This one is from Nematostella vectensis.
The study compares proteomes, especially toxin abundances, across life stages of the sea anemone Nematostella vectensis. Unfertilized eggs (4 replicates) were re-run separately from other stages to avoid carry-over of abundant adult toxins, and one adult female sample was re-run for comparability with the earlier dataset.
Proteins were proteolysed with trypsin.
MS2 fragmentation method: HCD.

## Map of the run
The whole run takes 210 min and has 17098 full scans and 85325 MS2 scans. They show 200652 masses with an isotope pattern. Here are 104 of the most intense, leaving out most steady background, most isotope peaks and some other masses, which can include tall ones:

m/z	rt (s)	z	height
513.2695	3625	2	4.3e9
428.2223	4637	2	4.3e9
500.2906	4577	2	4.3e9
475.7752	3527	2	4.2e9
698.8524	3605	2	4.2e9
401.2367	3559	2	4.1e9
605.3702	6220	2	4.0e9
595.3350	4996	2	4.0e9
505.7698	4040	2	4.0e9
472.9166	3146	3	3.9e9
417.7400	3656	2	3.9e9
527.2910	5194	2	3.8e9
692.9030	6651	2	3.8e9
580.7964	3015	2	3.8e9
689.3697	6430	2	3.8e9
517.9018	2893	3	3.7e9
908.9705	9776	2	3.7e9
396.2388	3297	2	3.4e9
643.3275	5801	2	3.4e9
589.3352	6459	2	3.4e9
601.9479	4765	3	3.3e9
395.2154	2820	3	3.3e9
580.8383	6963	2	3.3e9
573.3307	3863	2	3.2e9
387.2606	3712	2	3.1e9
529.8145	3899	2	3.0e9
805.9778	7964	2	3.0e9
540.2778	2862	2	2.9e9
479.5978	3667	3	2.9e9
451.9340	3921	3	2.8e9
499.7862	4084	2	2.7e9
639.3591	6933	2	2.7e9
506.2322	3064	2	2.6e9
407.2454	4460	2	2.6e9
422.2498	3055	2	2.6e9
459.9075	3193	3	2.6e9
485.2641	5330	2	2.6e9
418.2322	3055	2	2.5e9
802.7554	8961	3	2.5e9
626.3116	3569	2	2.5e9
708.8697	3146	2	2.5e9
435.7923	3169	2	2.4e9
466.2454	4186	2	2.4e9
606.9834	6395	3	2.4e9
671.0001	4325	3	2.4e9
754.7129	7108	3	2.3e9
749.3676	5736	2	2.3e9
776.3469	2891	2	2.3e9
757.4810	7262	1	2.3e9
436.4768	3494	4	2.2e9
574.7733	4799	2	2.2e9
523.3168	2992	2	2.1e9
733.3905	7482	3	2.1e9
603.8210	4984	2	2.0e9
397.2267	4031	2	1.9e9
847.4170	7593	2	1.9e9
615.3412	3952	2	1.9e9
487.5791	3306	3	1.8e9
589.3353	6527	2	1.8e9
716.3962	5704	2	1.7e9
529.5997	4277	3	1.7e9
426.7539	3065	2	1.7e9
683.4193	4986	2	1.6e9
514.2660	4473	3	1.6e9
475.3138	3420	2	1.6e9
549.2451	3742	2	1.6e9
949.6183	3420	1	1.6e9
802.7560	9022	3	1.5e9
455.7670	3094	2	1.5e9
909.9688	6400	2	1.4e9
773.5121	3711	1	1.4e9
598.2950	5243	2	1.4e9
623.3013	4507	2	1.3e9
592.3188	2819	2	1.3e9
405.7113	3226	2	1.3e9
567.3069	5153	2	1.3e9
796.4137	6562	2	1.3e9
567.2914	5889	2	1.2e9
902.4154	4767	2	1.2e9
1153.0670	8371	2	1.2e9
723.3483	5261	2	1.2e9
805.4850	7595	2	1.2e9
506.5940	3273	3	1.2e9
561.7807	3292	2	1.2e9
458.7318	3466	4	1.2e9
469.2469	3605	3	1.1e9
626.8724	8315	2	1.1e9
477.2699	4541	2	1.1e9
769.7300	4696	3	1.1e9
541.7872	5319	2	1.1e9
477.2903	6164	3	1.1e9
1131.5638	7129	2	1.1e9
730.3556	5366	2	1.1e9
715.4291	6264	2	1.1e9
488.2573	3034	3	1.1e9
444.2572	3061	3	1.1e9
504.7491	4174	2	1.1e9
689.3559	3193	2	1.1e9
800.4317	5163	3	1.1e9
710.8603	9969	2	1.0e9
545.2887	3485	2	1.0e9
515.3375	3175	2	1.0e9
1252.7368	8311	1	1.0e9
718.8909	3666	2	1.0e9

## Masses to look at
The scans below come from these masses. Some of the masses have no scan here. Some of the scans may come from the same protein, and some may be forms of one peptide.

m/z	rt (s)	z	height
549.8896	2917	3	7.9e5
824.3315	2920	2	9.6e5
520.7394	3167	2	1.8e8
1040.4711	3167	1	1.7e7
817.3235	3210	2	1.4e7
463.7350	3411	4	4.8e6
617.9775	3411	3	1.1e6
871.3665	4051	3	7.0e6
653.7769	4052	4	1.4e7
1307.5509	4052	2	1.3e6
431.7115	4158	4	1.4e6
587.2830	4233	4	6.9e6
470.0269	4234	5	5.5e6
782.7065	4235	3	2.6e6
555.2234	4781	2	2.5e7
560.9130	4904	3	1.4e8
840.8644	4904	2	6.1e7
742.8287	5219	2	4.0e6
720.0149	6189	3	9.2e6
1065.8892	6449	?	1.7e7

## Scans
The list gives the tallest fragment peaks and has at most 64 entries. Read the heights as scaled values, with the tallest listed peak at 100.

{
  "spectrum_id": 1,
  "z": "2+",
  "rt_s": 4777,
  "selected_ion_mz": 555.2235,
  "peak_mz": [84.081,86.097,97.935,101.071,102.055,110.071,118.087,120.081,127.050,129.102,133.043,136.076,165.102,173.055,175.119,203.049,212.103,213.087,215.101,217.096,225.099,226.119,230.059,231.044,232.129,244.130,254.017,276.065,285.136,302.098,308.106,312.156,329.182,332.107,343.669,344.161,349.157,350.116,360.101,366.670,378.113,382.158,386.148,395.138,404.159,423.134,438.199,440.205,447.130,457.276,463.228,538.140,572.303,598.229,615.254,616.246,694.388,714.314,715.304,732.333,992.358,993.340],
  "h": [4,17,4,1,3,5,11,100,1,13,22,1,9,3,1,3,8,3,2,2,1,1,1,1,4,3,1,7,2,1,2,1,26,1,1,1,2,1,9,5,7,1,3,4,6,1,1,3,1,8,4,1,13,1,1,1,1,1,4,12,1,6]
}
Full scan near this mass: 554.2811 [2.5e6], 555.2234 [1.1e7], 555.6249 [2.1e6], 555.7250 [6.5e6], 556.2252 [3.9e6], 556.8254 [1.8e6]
Peptide: C(pyrocam)SFC(cam)DKPNV
Estimated probability: 75%
Also possible: nothing close
Fragment assignments:
immonium F	120.081
y3	329.182
immonium C(cam)	133.043
y5	572.303
y6	732.333
y1	118.087
b3-H2O	360.101
y4	457.276
PN internal	212.103
b3	378.113
C(cam)D internal	276.065
C(cam)DK internal	404.159
y6 2+	366.670
y2	232.129
SFC(cam) internal	395.138
immonium K-NH3	84.081
y6-NH3	715.304
DK internal	244.130
a2	203.049
y7 2+	440.205
FC(cam) internal	308.106
y2-NH3	215.101
y3-NH3	312.156
b4	538.140
a3	350.116
FC(cam)D internal	423.134
b2	231.044
b8	992.358

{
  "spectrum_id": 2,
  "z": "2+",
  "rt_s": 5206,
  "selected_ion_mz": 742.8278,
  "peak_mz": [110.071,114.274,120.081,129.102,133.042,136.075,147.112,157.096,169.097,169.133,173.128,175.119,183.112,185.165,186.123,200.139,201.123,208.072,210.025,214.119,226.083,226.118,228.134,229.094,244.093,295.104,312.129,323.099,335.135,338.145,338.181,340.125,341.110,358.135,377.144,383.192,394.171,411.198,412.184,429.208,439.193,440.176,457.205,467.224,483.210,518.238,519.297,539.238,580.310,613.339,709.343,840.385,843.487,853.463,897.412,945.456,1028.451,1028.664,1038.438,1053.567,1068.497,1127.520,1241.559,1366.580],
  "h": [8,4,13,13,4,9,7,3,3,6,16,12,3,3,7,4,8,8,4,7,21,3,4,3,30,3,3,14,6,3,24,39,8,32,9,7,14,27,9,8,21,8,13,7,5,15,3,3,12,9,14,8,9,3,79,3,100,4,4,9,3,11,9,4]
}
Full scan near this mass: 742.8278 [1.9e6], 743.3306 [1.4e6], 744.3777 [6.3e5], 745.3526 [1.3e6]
Peptide: ENNVMGMELEYR
Estimated probability: 99%
Also possible: nothing close
Fragment assignments:
y8	1028.451
y7	897.412
b3-H2O	340.125
b3	358.135
b2	244.093
y2	338.181
b2-H2O	226.083
b4-H2O	439.193
b4	457.205
y1	175.119
y4	580.310
y9	1127.520
y10	1241.559
immonium Y	136.075
y6-NH3 2+	412.184
b3-NH3	341.110
b4-NH3	440.176
y6	840.385
a4	429.208
y3	467.224
NV-CO internal	186.123
NV internal	214.119
NN internal	229.094

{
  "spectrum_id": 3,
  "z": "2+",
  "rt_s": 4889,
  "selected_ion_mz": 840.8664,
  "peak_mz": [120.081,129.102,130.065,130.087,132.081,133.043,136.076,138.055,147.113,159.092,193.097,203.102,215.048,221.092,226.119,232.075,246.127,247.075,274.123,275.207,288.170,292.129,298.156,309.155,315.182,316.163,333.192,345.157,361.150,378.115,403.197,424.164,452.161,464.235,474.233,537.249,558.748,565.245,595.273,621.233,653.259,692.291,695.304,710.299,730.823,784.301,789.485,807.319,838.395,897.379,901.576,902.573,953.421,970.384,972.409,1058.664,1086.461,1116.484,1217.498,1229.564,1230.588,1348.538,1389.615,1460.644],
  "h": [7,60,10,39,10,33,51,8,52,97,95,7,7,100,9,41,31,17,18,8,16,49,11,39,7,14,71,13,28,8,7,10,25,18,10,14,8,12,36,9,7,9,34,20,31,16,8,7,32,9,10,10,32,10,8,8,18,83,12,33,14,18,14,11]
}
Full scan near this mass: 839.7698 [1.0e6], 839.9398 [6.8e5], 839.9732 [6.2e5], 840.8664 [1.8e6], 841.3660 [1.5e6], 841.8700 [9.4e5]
Peptide: GYAC(cam)IYDKDMMWK
Estimated probability: 99%
Also possible: nothing close
Fragment assignments:
b2	221.092
immonium W	159.092
a2	193.097
y8	1116.484
y2	333.192
y1-H2O	129.102
y1	147.113
immonium Y	136.076
b3	292.129
AC(cam) internal	232.075
y1-NH3	130.087
y4	595.273
y10 2+	695.304
immonium C(cam)	133.043
y9	1229.564
y6	838.395
y7	953.421
y11 2+	730.823
C(cam)I-CO internal	246.127
b4	452.161
y5	710.299
b9	1086.461
y3	464.235
C(cam)I internal	274.123
b11	1348.538
DM internal	247.075
a5	537.249
y10	1389.615
y2-NH3	316.163
AC(cam)I internal	345.157
b10	1217.498
b5	565.245
y11	1460.644
a4	424.164
y5-H2O	692.291
y8 2+	558.748
DMM internal	378.115
y2-H2O	315.182

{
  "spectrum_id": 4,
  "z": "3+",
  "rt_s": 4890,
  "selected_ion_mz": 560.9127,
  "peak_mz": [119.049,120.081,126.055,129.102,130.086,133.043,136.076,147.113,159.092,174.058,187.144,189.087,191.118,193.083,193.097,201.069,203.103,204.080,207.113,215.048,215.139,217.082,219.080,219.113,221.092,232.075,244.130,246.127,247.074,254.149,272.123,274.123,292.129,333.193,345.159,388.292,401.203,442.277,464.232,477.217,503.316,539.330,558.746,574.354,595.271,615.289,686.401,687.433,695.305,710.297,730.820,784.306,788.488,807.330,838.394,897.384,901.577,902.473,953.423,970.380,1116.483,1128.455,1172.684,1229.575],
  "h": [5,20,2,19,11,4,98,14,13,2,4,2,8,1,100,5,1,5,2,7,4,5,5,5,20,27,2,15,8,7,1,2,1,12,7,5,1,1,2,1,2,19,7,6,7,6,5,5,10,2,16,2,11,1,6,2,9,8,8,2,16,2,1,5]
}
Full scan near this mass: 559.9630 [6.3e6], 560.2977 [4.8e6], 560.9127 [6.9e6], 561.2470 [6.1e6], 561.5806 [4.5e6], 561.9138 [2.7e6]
The same neutral mass as scan 3, at another charge and at about the same time. Recurring here: that scan's y5, y6, y7, y8, y8 2+, y9, y10 2+ and y11 2+.
Peptide: GYAC(cam)IYDKDMMWK
Estimated probability: 99%
Also possible: nothing close
Fragment assignments:
a2	193.097
immonium Y	136.076
AC(cam) internal	232.075
b2	221.092
y1-H2O	129.102
y11 2+	730.820
y8	1116.483
C(cam)I-CO internal	246.127
y1	147.113
immonium W	159.092
y2	333.193
y1-NH3	130.086
y10 2+	695.305
y7	953.423
AC(cam)I internal	345.159
y8 2+	558.746
y4	595.271
y6	838.394
y9 2+	615.289
y9	1229.575
AC(cam)-CO internal	204.080
immonium C(cam)	133.043
y3	464.232
C(cam)I internal	274.123
y5	710.297
DK internal	244.130
b3	292.129
y7 2+	477.217
Probably co-isolated: MDTTGDGVITIADLKK [z=3] - b2 247.074, y3 388.292, y4 503.316, y5 574.354, y7 788.488, y8 901.577, y11 1172.684

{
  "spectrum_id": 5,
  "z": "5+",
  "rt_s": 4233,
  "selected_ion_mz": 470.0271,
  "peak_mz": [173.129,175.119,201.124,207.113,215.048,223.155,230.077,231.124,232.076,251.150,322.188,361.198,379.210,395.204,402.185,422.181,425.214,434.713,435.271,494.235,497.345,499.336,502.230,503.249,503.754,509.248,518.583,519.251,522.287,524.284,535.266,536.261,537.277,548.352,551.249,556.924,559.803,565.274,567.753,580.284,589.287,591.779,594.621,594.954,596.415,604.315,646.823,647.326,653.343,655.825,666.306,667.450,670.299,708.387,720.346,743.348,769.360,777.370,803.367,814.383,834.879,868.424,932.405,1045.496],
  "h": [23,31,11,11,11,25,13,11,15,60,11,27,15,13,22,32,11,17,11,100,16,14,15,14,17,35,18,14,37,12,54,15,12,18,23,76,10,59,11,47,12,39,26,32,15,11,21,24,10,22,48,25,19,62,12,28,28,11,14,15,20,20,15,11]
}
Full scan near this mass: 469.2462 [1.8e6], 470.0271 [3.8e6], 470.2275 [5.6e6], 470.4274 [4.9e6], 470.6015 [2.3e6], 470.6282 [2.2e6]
Peptide: HLQDAIDNEKHLEHMLSC(cam)R
Estimated probability: 99%
Also possible: nothing close
Fragment assignments:
b4	494.235
y13 3+	556.924
b2	251.150
b5	565.274
y4	535.266
y5	666.306
y9 2+	591.779
y3	422.181
y14 3+ isotope	594.954
y1	175.119
b3-H2O	361.198
y14 3+	594.621
a2	223.155
y10-H2O 2+ isotope	647.326
LS-CO internal	173.129
y10 2+	655.825
y6 2+	402.185
y10-H2O 2+	646.823
y13 2+	834.879
y12 3+	518.583
b3	379.210
y7	932.405
y6	803.367
DN internal	230.077
a5	537.277
y11 2+	720.346
LS internal	201.124
y8	1045.496
y12 2+	777.370
Probably co-isolated: GKVIVVAYANYGR [z=3] - y3 395.204, b5 497.345, y4 509.248, y5 580.284, b6 596.415, b7 667.450, y6 743.348, y7 814.383

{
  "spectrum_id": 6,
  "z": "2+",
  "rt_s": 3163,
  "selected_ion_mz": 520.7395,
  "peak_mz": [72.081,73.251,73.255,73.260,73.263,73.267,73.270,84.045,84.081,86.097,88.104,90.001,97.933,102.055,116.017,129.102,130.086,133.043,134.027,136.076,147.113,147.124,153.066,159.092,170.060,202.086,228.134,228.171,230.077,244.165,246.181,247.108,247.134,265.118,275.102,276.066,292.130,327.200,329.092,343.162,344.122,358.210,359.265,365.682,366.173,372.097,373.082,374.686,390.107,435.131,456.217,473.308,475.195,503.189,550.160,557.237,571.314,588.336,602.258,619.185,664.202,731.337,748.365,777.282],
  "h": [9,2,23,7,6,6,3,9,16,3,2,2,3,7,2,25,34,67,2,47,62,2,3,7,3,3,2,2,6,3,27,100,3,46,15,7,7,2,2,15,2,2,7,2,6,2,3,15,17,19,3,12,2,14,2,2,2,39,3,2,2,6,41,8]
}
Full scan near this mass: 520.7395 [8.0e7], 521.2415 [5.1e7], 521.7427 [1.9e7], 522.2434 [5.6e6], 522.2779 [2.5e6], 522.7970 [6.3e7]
Peptide: EYC(cam)DNLVK
Estimated probability: 99%
Also possible: nothing close
Fragment assignments:
immonium C(cam)	133.043
y1	147.113
immonium Y	136.076
a2	265.118
y6	748.365
y5	588.336
y1-NH3	130.086
y2	246.181
y1-H2O	129.102
b3-H2O	435.131
C(cam)DN internal	390.107
immonium K-NH3	84.081
y6 2+	374.686
b2-H2O	275.102
DNL internal	343.162
C(cam)DNL internal	503.189
y4	473.308
immonium E-H2O	84.045
immonium V	72.081
b6-H2O	777.282
y3	359.265
C(cam)D internal	276.066
a1	102.055
DN internal	230.077
y6-NH3	731.337
y6-NH3 2+	366.173
immonium L/I	86.097
y7 2+	456.217
y6-H2O 2+	365.682
b4-H2O	550.160
y5-NH3	571.314
y2-H2O	228.171
b5-H2O	664.202
NL internal	228.134
NLV internal	327.200

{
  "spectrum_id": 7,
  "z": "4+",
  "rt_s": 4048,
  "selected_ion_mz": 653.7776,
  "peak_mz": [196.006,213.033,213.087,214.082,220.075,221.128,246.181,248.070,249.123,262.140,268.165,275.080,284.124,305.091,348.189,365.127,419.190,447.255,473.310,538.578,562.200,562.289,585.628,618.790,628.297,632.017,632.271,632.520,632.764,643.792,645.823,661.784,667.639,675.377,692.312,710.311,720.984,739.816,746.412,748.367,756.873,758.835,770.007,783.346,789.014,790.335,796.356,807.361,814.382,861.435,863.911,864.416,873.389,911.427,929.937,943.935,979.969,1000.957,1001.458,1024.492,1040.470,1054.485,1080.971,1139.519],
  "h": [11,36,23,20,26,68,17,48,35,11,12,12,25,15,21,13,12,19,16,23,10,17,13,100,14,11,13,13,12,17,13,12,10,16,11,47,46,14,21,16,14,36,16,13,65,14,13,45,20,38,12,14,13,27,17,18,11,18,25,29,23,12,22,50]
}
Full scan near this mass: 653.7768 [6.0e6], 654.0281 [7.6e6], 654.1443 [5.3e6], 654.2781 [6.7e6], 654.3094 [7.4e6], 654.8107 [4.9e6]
Relative to scan 6, the neutral mass is about 1571.62 Da heavier. Recurring here: scan 6's y2, y4 and y6.
Peptide: SC(cam)GFC(cam)NC(cam)VDKESKEYC(cam)DNLVK
Estimated probability: 99%
Also possible: nothing close
Fragment assignments:
y19 3+	789.014
b2	248.070
y17 3+	720.984
y7	911.427
a2	220.075
y16 2+ isotope	1001.458
y8	1040.470
y17 2+	1080.971
y13 2+	814.382
y16 2+	1000.957
y15 2+	943.935
y2	246.181
y18 3+	770.007
y4	473.310
y6	748.367
b3	305.091
y14 2+ isotope	864.416
y10 2+	628.297
y12 2+	756.873
C(cam)GF internal	365.127
y20 4+ 2nd isotope	632.520
y20 4+ isotope	632.271
y14 2+	863.911
y20 4+	632.017
y16 3+	667.639

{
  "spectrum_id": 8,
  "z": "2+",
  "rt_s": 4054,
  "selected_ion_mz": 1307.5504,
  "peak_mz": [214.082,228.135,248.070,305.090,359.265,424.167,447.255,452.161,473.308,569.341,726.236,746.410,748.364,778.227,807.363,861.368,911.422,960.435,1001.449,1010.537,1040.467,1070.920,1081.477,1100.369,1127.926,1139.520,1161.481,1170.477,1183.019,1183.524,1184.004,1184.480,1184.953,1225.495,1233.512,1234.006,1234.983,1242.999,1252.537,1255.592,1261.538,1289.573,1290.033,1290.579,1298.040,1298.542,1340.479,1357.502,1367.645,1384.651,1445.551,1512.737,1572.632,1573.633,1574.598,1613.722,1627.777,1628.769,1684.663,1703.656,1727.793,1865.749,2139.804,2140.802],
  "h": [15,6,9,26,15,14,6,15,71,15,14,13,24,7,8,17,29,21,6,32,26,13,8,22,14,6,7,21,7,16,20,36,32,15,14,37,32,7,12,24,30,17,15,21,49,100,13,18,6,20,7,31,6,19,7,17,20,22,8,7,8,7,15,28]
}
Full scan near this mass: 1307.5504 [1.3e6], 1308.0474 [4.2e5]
Peptide: SC(cam)GFC(cam)NC(cam)VDKESKEYC(cam)DNLVK picked at isotope +2
Estimated probability: 99%
Also possible: nothing close
Fragment assignments:
precursor-NH3 2+ isotope	1298.542
y4	473.308
precursor-NH3 2+	1298.040
b20 2+ isotope	1234.006
y12	1512.737
y7	911.422
b17 isotope	2140.802
b3	305.090
y8	1040.467
y10	1255.592
y6	748.364
y13 isotope	1628.769
b9	1100.369
y13	1627.777
y11	1384.651
b13 isotope	1573.633
b11	1357.502
y19 2+ isotope	1183.524
y3	359.265
b4	452.161
b17	2139.804
b6	726.236
a4	424.167
b20 2+	1233.512
b11-NH3	1340.479
b2	248.070
b14-NH3	1684.663
y19 2+	1183.019
b13	1572.632

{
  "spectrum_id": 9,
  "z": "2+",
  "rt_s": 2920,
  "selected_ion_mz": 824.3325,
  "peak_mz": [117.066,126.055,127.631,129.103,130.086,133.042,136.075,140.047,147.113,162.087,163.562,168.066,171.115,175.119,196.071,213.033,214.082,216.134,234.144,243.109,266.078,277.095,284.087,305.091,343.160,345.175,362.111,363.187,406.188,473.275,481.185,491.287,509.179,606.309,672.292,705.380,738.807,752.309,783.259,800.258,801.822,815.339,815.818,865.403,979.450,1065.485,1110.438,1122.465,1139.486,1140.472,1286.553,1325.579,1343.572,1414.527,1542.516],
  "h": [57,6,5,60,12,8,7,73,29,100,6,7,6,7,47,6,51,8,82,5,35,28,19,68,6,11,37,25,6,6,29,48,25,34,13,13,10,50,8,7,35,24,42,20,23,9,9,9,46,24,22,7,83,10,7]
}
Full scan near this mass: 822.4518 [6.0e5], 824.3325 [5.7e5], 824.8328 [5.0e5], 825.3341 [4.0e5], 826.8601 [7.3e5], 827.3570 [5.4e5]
Peptide: (cam)-SC(cam)GFC(cam)NC(cam)VDKESK
Estimated probability: 90%
Also possible: nothing close
Fragment assignments:
y11	1343.572
y2	234.144
b2	305.091
y1-H2O	129.103
a1	117.066
y12 2+	752.309
y4	491.287
y9	1139.486
precursor-NH3 2+	815.818
b3	362.111
y5	606.309
a4	481.185
y1	147.113
a2	277.095
y3	363.187
b4	509.179
precursor-H2O 2+	815.339
y8	979.450
y10	1286.553
y7	865.403
y11 2+	672.292
y6	705.380
y1-NH3	130.086
y3-H2O	345.175
b11	1414.527
y9-NH3	1122.465
immonium C(cam)	133.042
b6	783.259
y2-H2O	216.134
y11-H2O	1325.579
y4-H2O	473.275

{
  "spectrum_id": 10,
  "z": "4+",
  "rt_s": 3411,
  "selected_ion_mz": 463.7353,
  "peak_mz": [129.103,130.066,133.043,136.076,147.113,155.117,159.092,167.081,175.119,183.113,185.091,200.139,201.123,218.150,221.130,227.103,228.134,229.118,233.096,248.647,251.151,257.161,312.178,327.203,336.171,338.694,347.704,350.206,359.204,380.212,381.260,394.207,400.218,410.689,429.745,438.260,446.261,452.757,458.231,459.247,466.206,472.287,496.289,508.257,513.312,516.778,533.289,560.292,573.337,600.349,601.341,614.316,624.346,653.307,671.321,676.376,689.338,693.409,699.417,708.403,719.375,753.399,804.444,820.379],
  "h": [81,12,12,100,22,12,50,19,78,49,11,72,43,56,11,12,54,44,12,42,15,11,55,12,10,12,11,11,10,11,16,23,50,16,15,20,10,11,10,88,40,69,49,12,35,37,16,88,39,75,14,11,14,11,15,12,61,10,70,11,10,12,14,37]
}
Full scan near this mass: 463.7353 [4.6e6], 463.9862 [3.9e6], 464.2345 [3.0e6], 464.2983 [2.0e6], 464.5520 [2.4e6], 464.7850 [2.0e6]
Peptide: KRLDYQVEMETFHR
Estimated probability: 99%
Also possible: nothing close
Fragment assignments:
immonium Y	136.076
y3	459.247
y4	560.292
y1	175.119
QV-CO internal	200.139
y5	689.338
y2	312.178
QV internal	228.134
b4-NH3	496.289
LD internal	229.118
LD-CO internal	201.123
b4-NH3 2+	248.647
y7-H2O 2+	466.206
b8 2+	516.778
y6	820.379
b4	513.312
b6-NH3 2+	394.207
y6 2+	410.689
b3-NH3	381.260
y5-H2O	671.321
b6	804.444
b5 2+	338.694
b5	676.376
b4 2+	257.161
y5-H2O 2+	336.171

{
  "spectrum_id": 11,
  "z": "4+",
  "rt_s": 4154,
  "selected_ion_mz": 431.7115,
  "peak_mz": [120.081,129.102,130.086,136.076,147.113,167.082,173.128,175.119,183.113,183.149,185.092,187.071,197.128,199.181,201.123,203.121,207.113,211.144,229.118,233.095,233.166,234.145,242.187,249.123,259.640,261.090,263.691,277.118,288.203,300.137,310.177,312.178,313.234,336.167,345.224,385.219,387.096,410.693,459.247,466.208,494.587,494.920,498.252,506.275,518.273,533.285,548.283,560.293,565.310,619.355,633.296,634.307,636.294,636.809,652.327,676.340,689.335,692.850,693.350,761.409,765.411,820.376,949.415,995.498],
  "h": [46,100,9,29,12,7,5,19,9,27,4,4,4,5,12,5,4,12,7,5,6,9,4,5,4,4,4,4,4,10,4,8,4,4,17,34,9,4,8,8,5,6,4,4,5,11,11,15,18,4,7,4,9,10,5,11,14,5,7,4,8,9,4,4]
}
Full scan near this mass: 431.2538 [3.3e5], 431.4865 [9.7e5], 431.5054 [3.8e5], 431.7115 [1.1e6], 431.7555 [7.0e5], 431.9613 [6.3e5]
Against scan 10, the neutral mass is about 128.10 Da lighter. The peaks in common include that scan's y1, y2, y3, y4, y5, y6 and y6 2+. Moved by the same mass: that scan's b4 to 385.219 (b3 here), b5 to 548.283 (b4 here), b6 to 676.340 (b5 here).
Peptide: RLDYQVEMETFHR
Estimated probability: 99%
Also possible: nothing close
Fragment assignments:
immonium F	120.081
b3	385.219
immonium Y	136.076
y1	175.119
y4	560.293
y5	689.335
b4	548.283
b5	676.340
y6	820.376
y7-H2O 2+	466.208
y3	459.247
y2	312.178
b10 2+	633.296
y6 2+	410.693
y7	949.415
y5-H2O 2+	336.167

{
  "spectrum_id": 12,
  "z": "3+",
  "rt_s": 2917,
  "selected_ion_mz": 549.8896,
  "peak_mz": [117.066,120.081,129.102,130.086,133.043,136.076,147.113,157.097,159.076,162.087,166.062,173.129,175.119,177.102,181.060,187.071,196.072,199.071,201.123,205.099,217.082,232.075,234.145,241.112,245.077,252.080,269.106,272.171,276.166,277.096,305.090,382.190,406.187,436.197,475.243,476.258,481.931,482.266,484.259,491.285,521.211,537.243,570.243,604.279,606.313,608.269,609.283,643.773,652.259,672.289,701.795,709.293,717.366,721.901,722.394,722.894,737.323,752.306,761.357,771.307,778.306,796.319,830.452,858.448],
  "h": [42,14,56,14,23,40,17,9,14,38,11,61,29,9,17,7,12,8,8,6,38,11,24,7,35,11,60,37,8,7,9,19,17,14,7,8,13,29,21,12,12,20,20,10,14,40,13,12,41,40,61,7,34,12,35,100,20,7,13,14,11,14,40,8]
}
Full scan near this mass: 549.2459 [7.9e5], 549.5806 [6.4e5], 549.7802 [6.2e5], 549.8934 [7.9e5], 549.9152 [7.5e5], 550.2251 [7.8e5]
Same neutral mass as scan 9, in a different charge state and at about the same time. Shared peaks include that scan's b2, y1, y2, y4, y5, y11 2+ and y12 2+.
Peptide: (cam)-SC(cam)GFC(cam)NC(cam)VDKESK
Estimated probability: 70%
Also possible: nothing close
Fragment assignments:
y1-H2O	129.102
a1	117.066
y11 2+	672.289
y2	234.145
immonium C(cam)	133.043
y9 2+	570.243
y1	147.113
immonium F	120.081
y5	606.313
y1-NH3	130.086
y10 2+	643.773
y4	491.285
b2	305.090
y12 2+	752.306
a2	277.096

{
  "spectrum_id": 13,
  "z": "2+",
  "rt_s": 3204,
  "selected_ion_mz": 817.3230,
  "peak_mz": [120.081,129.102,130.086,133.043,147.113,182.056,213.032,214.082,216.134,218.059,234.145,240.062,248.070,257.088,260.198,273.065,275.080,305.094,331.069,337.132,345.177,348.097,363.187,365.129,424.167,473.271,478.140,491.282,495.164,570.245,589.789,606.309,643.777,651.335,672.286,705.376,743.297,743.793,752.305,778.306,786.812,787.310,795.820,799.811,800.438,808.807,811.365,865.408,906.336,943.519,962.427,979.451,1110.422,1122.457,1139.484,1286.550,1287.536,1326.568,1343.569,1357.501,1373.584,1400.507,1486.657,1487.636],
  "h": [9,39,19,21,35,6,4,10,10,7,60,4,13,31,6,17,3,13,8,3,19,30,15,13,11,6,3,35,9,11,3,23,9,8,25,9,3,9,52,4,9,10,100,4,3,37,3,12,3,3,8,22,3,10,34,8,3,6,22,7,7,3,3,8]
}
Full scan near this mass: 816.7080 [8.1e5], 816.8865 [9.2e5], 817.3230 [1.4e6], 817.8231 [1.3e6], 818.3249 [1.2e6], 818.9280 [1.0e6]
Relative to scan 9, the neutral mass is about 14.02 Da lighter. The peaks in common include scan 9's y6, y7, y8, y9, y10, y11, y11 2+ and y12 2+. Moved by the same mass: that scan's b3 to 348.097, b4 to 495.164, b11 to 1400.507.
Peptide: (carb)-SC(cam)GFC(cam)NC(cam)VDKESK
Estimated probability: 90%
Also possible: nothing close
Fragment assignments:
y2	234.145
y12 2+	752.305
y1-H2O	129.102
precursor-NH3 2+	808.807
y1	147.113
y4	491.282
y9	1139.484
b3	348.097
y11 2+	672.286
y5	606.309
y11	1343.569
y8	979.451
immonium C(cam)	133.043
y1-NH3	130.086
y3-H2O	345.177
b2-H2O	273.065
y3	363.187
C(cam)GF internal	365.129
y7	865.408
y9 2+	570.245
y9-NH3	1122.457
y2-H2O	216.134
y6	705.376
y12-NH3 2+	743.793
y10 2+	643.777
b4	495.164
immonium F	120.081
y10	1286.550
y8-NH3	962.427
C(cam)G internal	218.059
y4-H2O	473.271
b11	1400.507
C(cam)N internal	275.080
y12-H2O 2+	743.297

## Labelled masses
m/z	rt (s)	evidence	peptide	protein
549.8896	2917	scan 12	(cam)-SC(cam)GFC(cam)NC(cam)VDKESK (uncertain)	ShKT domain-containing protein (A7RH73), if the peptide is right
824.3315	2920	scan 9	(cam)-SC(cam)GFC(cam)NC(cam)VDKESK	ShKT domain-containing protein (A7RH73)
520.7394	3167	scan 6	EYC(cam)DNLVK	ShKT domain-containing protein (A7RH73)
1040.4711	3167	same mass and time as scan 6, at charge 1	EYC(cam)DNLVK	ShKT domain-containing protein (A7RH73)
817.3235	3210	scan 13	(carb)-SC(cam)GFC(cam)NC(cam)VDKESK	ShKT domain-containing protein (A7RH73)
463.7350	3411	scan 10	KRLDYQVEMETFHR	ATP synthase subunit b (A7RXX3)
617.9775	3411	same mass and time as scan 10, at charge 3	KRLDYQVEMETFHR	ATP synthase subunit b (A7RXX3)
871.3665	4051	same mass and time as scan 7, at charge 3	SC(cam)GFC(cam)NC(cam)VDKESKEYC(cam)DNLVK	ShKT domain-containing protein (A7RH73)
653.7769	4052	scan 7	SC(cam)GFC(cam)NC(cam)VDKESKEYC(cam)DNLVK	ShKT domain-containing protein (A7RH73)
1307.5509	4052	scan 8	SC(cam)GFC(cam)NC(cam)VDKESKEYC(cam)DNLVK picked at isotope +2	ShKT domain-containing protein (A7RH73)
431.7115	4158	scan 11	RLDYQVEMETFHR	ATP synthase subunit b (A7RXX3)
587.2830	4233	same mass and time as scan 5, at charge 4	HLQDAIDNEKHLEHMLSC(cam)R	ATP synthase subunit b (A7RXX3)
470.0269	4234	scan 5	HLQDAIDNEKHLEHMLSC(cam)R	ATP synthase subunit b (A7RXX3)
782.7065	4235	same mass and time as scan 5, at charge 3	HLQDAIDNEKHLEHMLSC(cam)R	ATP synthase subunit b (A7RXX3)
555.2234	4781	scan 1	C(pyrocam)SFC(cam)DKPNV (uncertain)	ShKT domain-containing protein (A7RH73), if the peptide is right
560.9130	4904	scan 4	GYAC(cam)IYDKDMMWK	ShKT domain-containing protein (A7RH73)
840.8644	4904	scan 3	GYAC(cam)IYDKDMMWK	ShKT domain-containing protein (A7RH73)
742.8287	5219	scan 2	ENNVMGMELEYR	ATP synthase subunit b (A7RXX3)
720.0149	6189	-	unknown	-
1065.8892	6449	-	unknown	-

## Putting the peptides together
- Scans 2, 5, 10 and 11: 4 peptides of ATP synthase subunit b (NEMVEDRAFT_v1g203782, A7RXX3). These scans cover residues 137-155, 164-175 and 187-200 of its 240 residues.
- Scans 3, 4, 6, 7, 8, 9 and 13: 4 peptides of ShKT domain-containing protein (NEMVEDRAFT_v1g238243, A7RH73). These scans cover residues 60-93 of its 107 residues. Scans 1 and 12 may belong here too.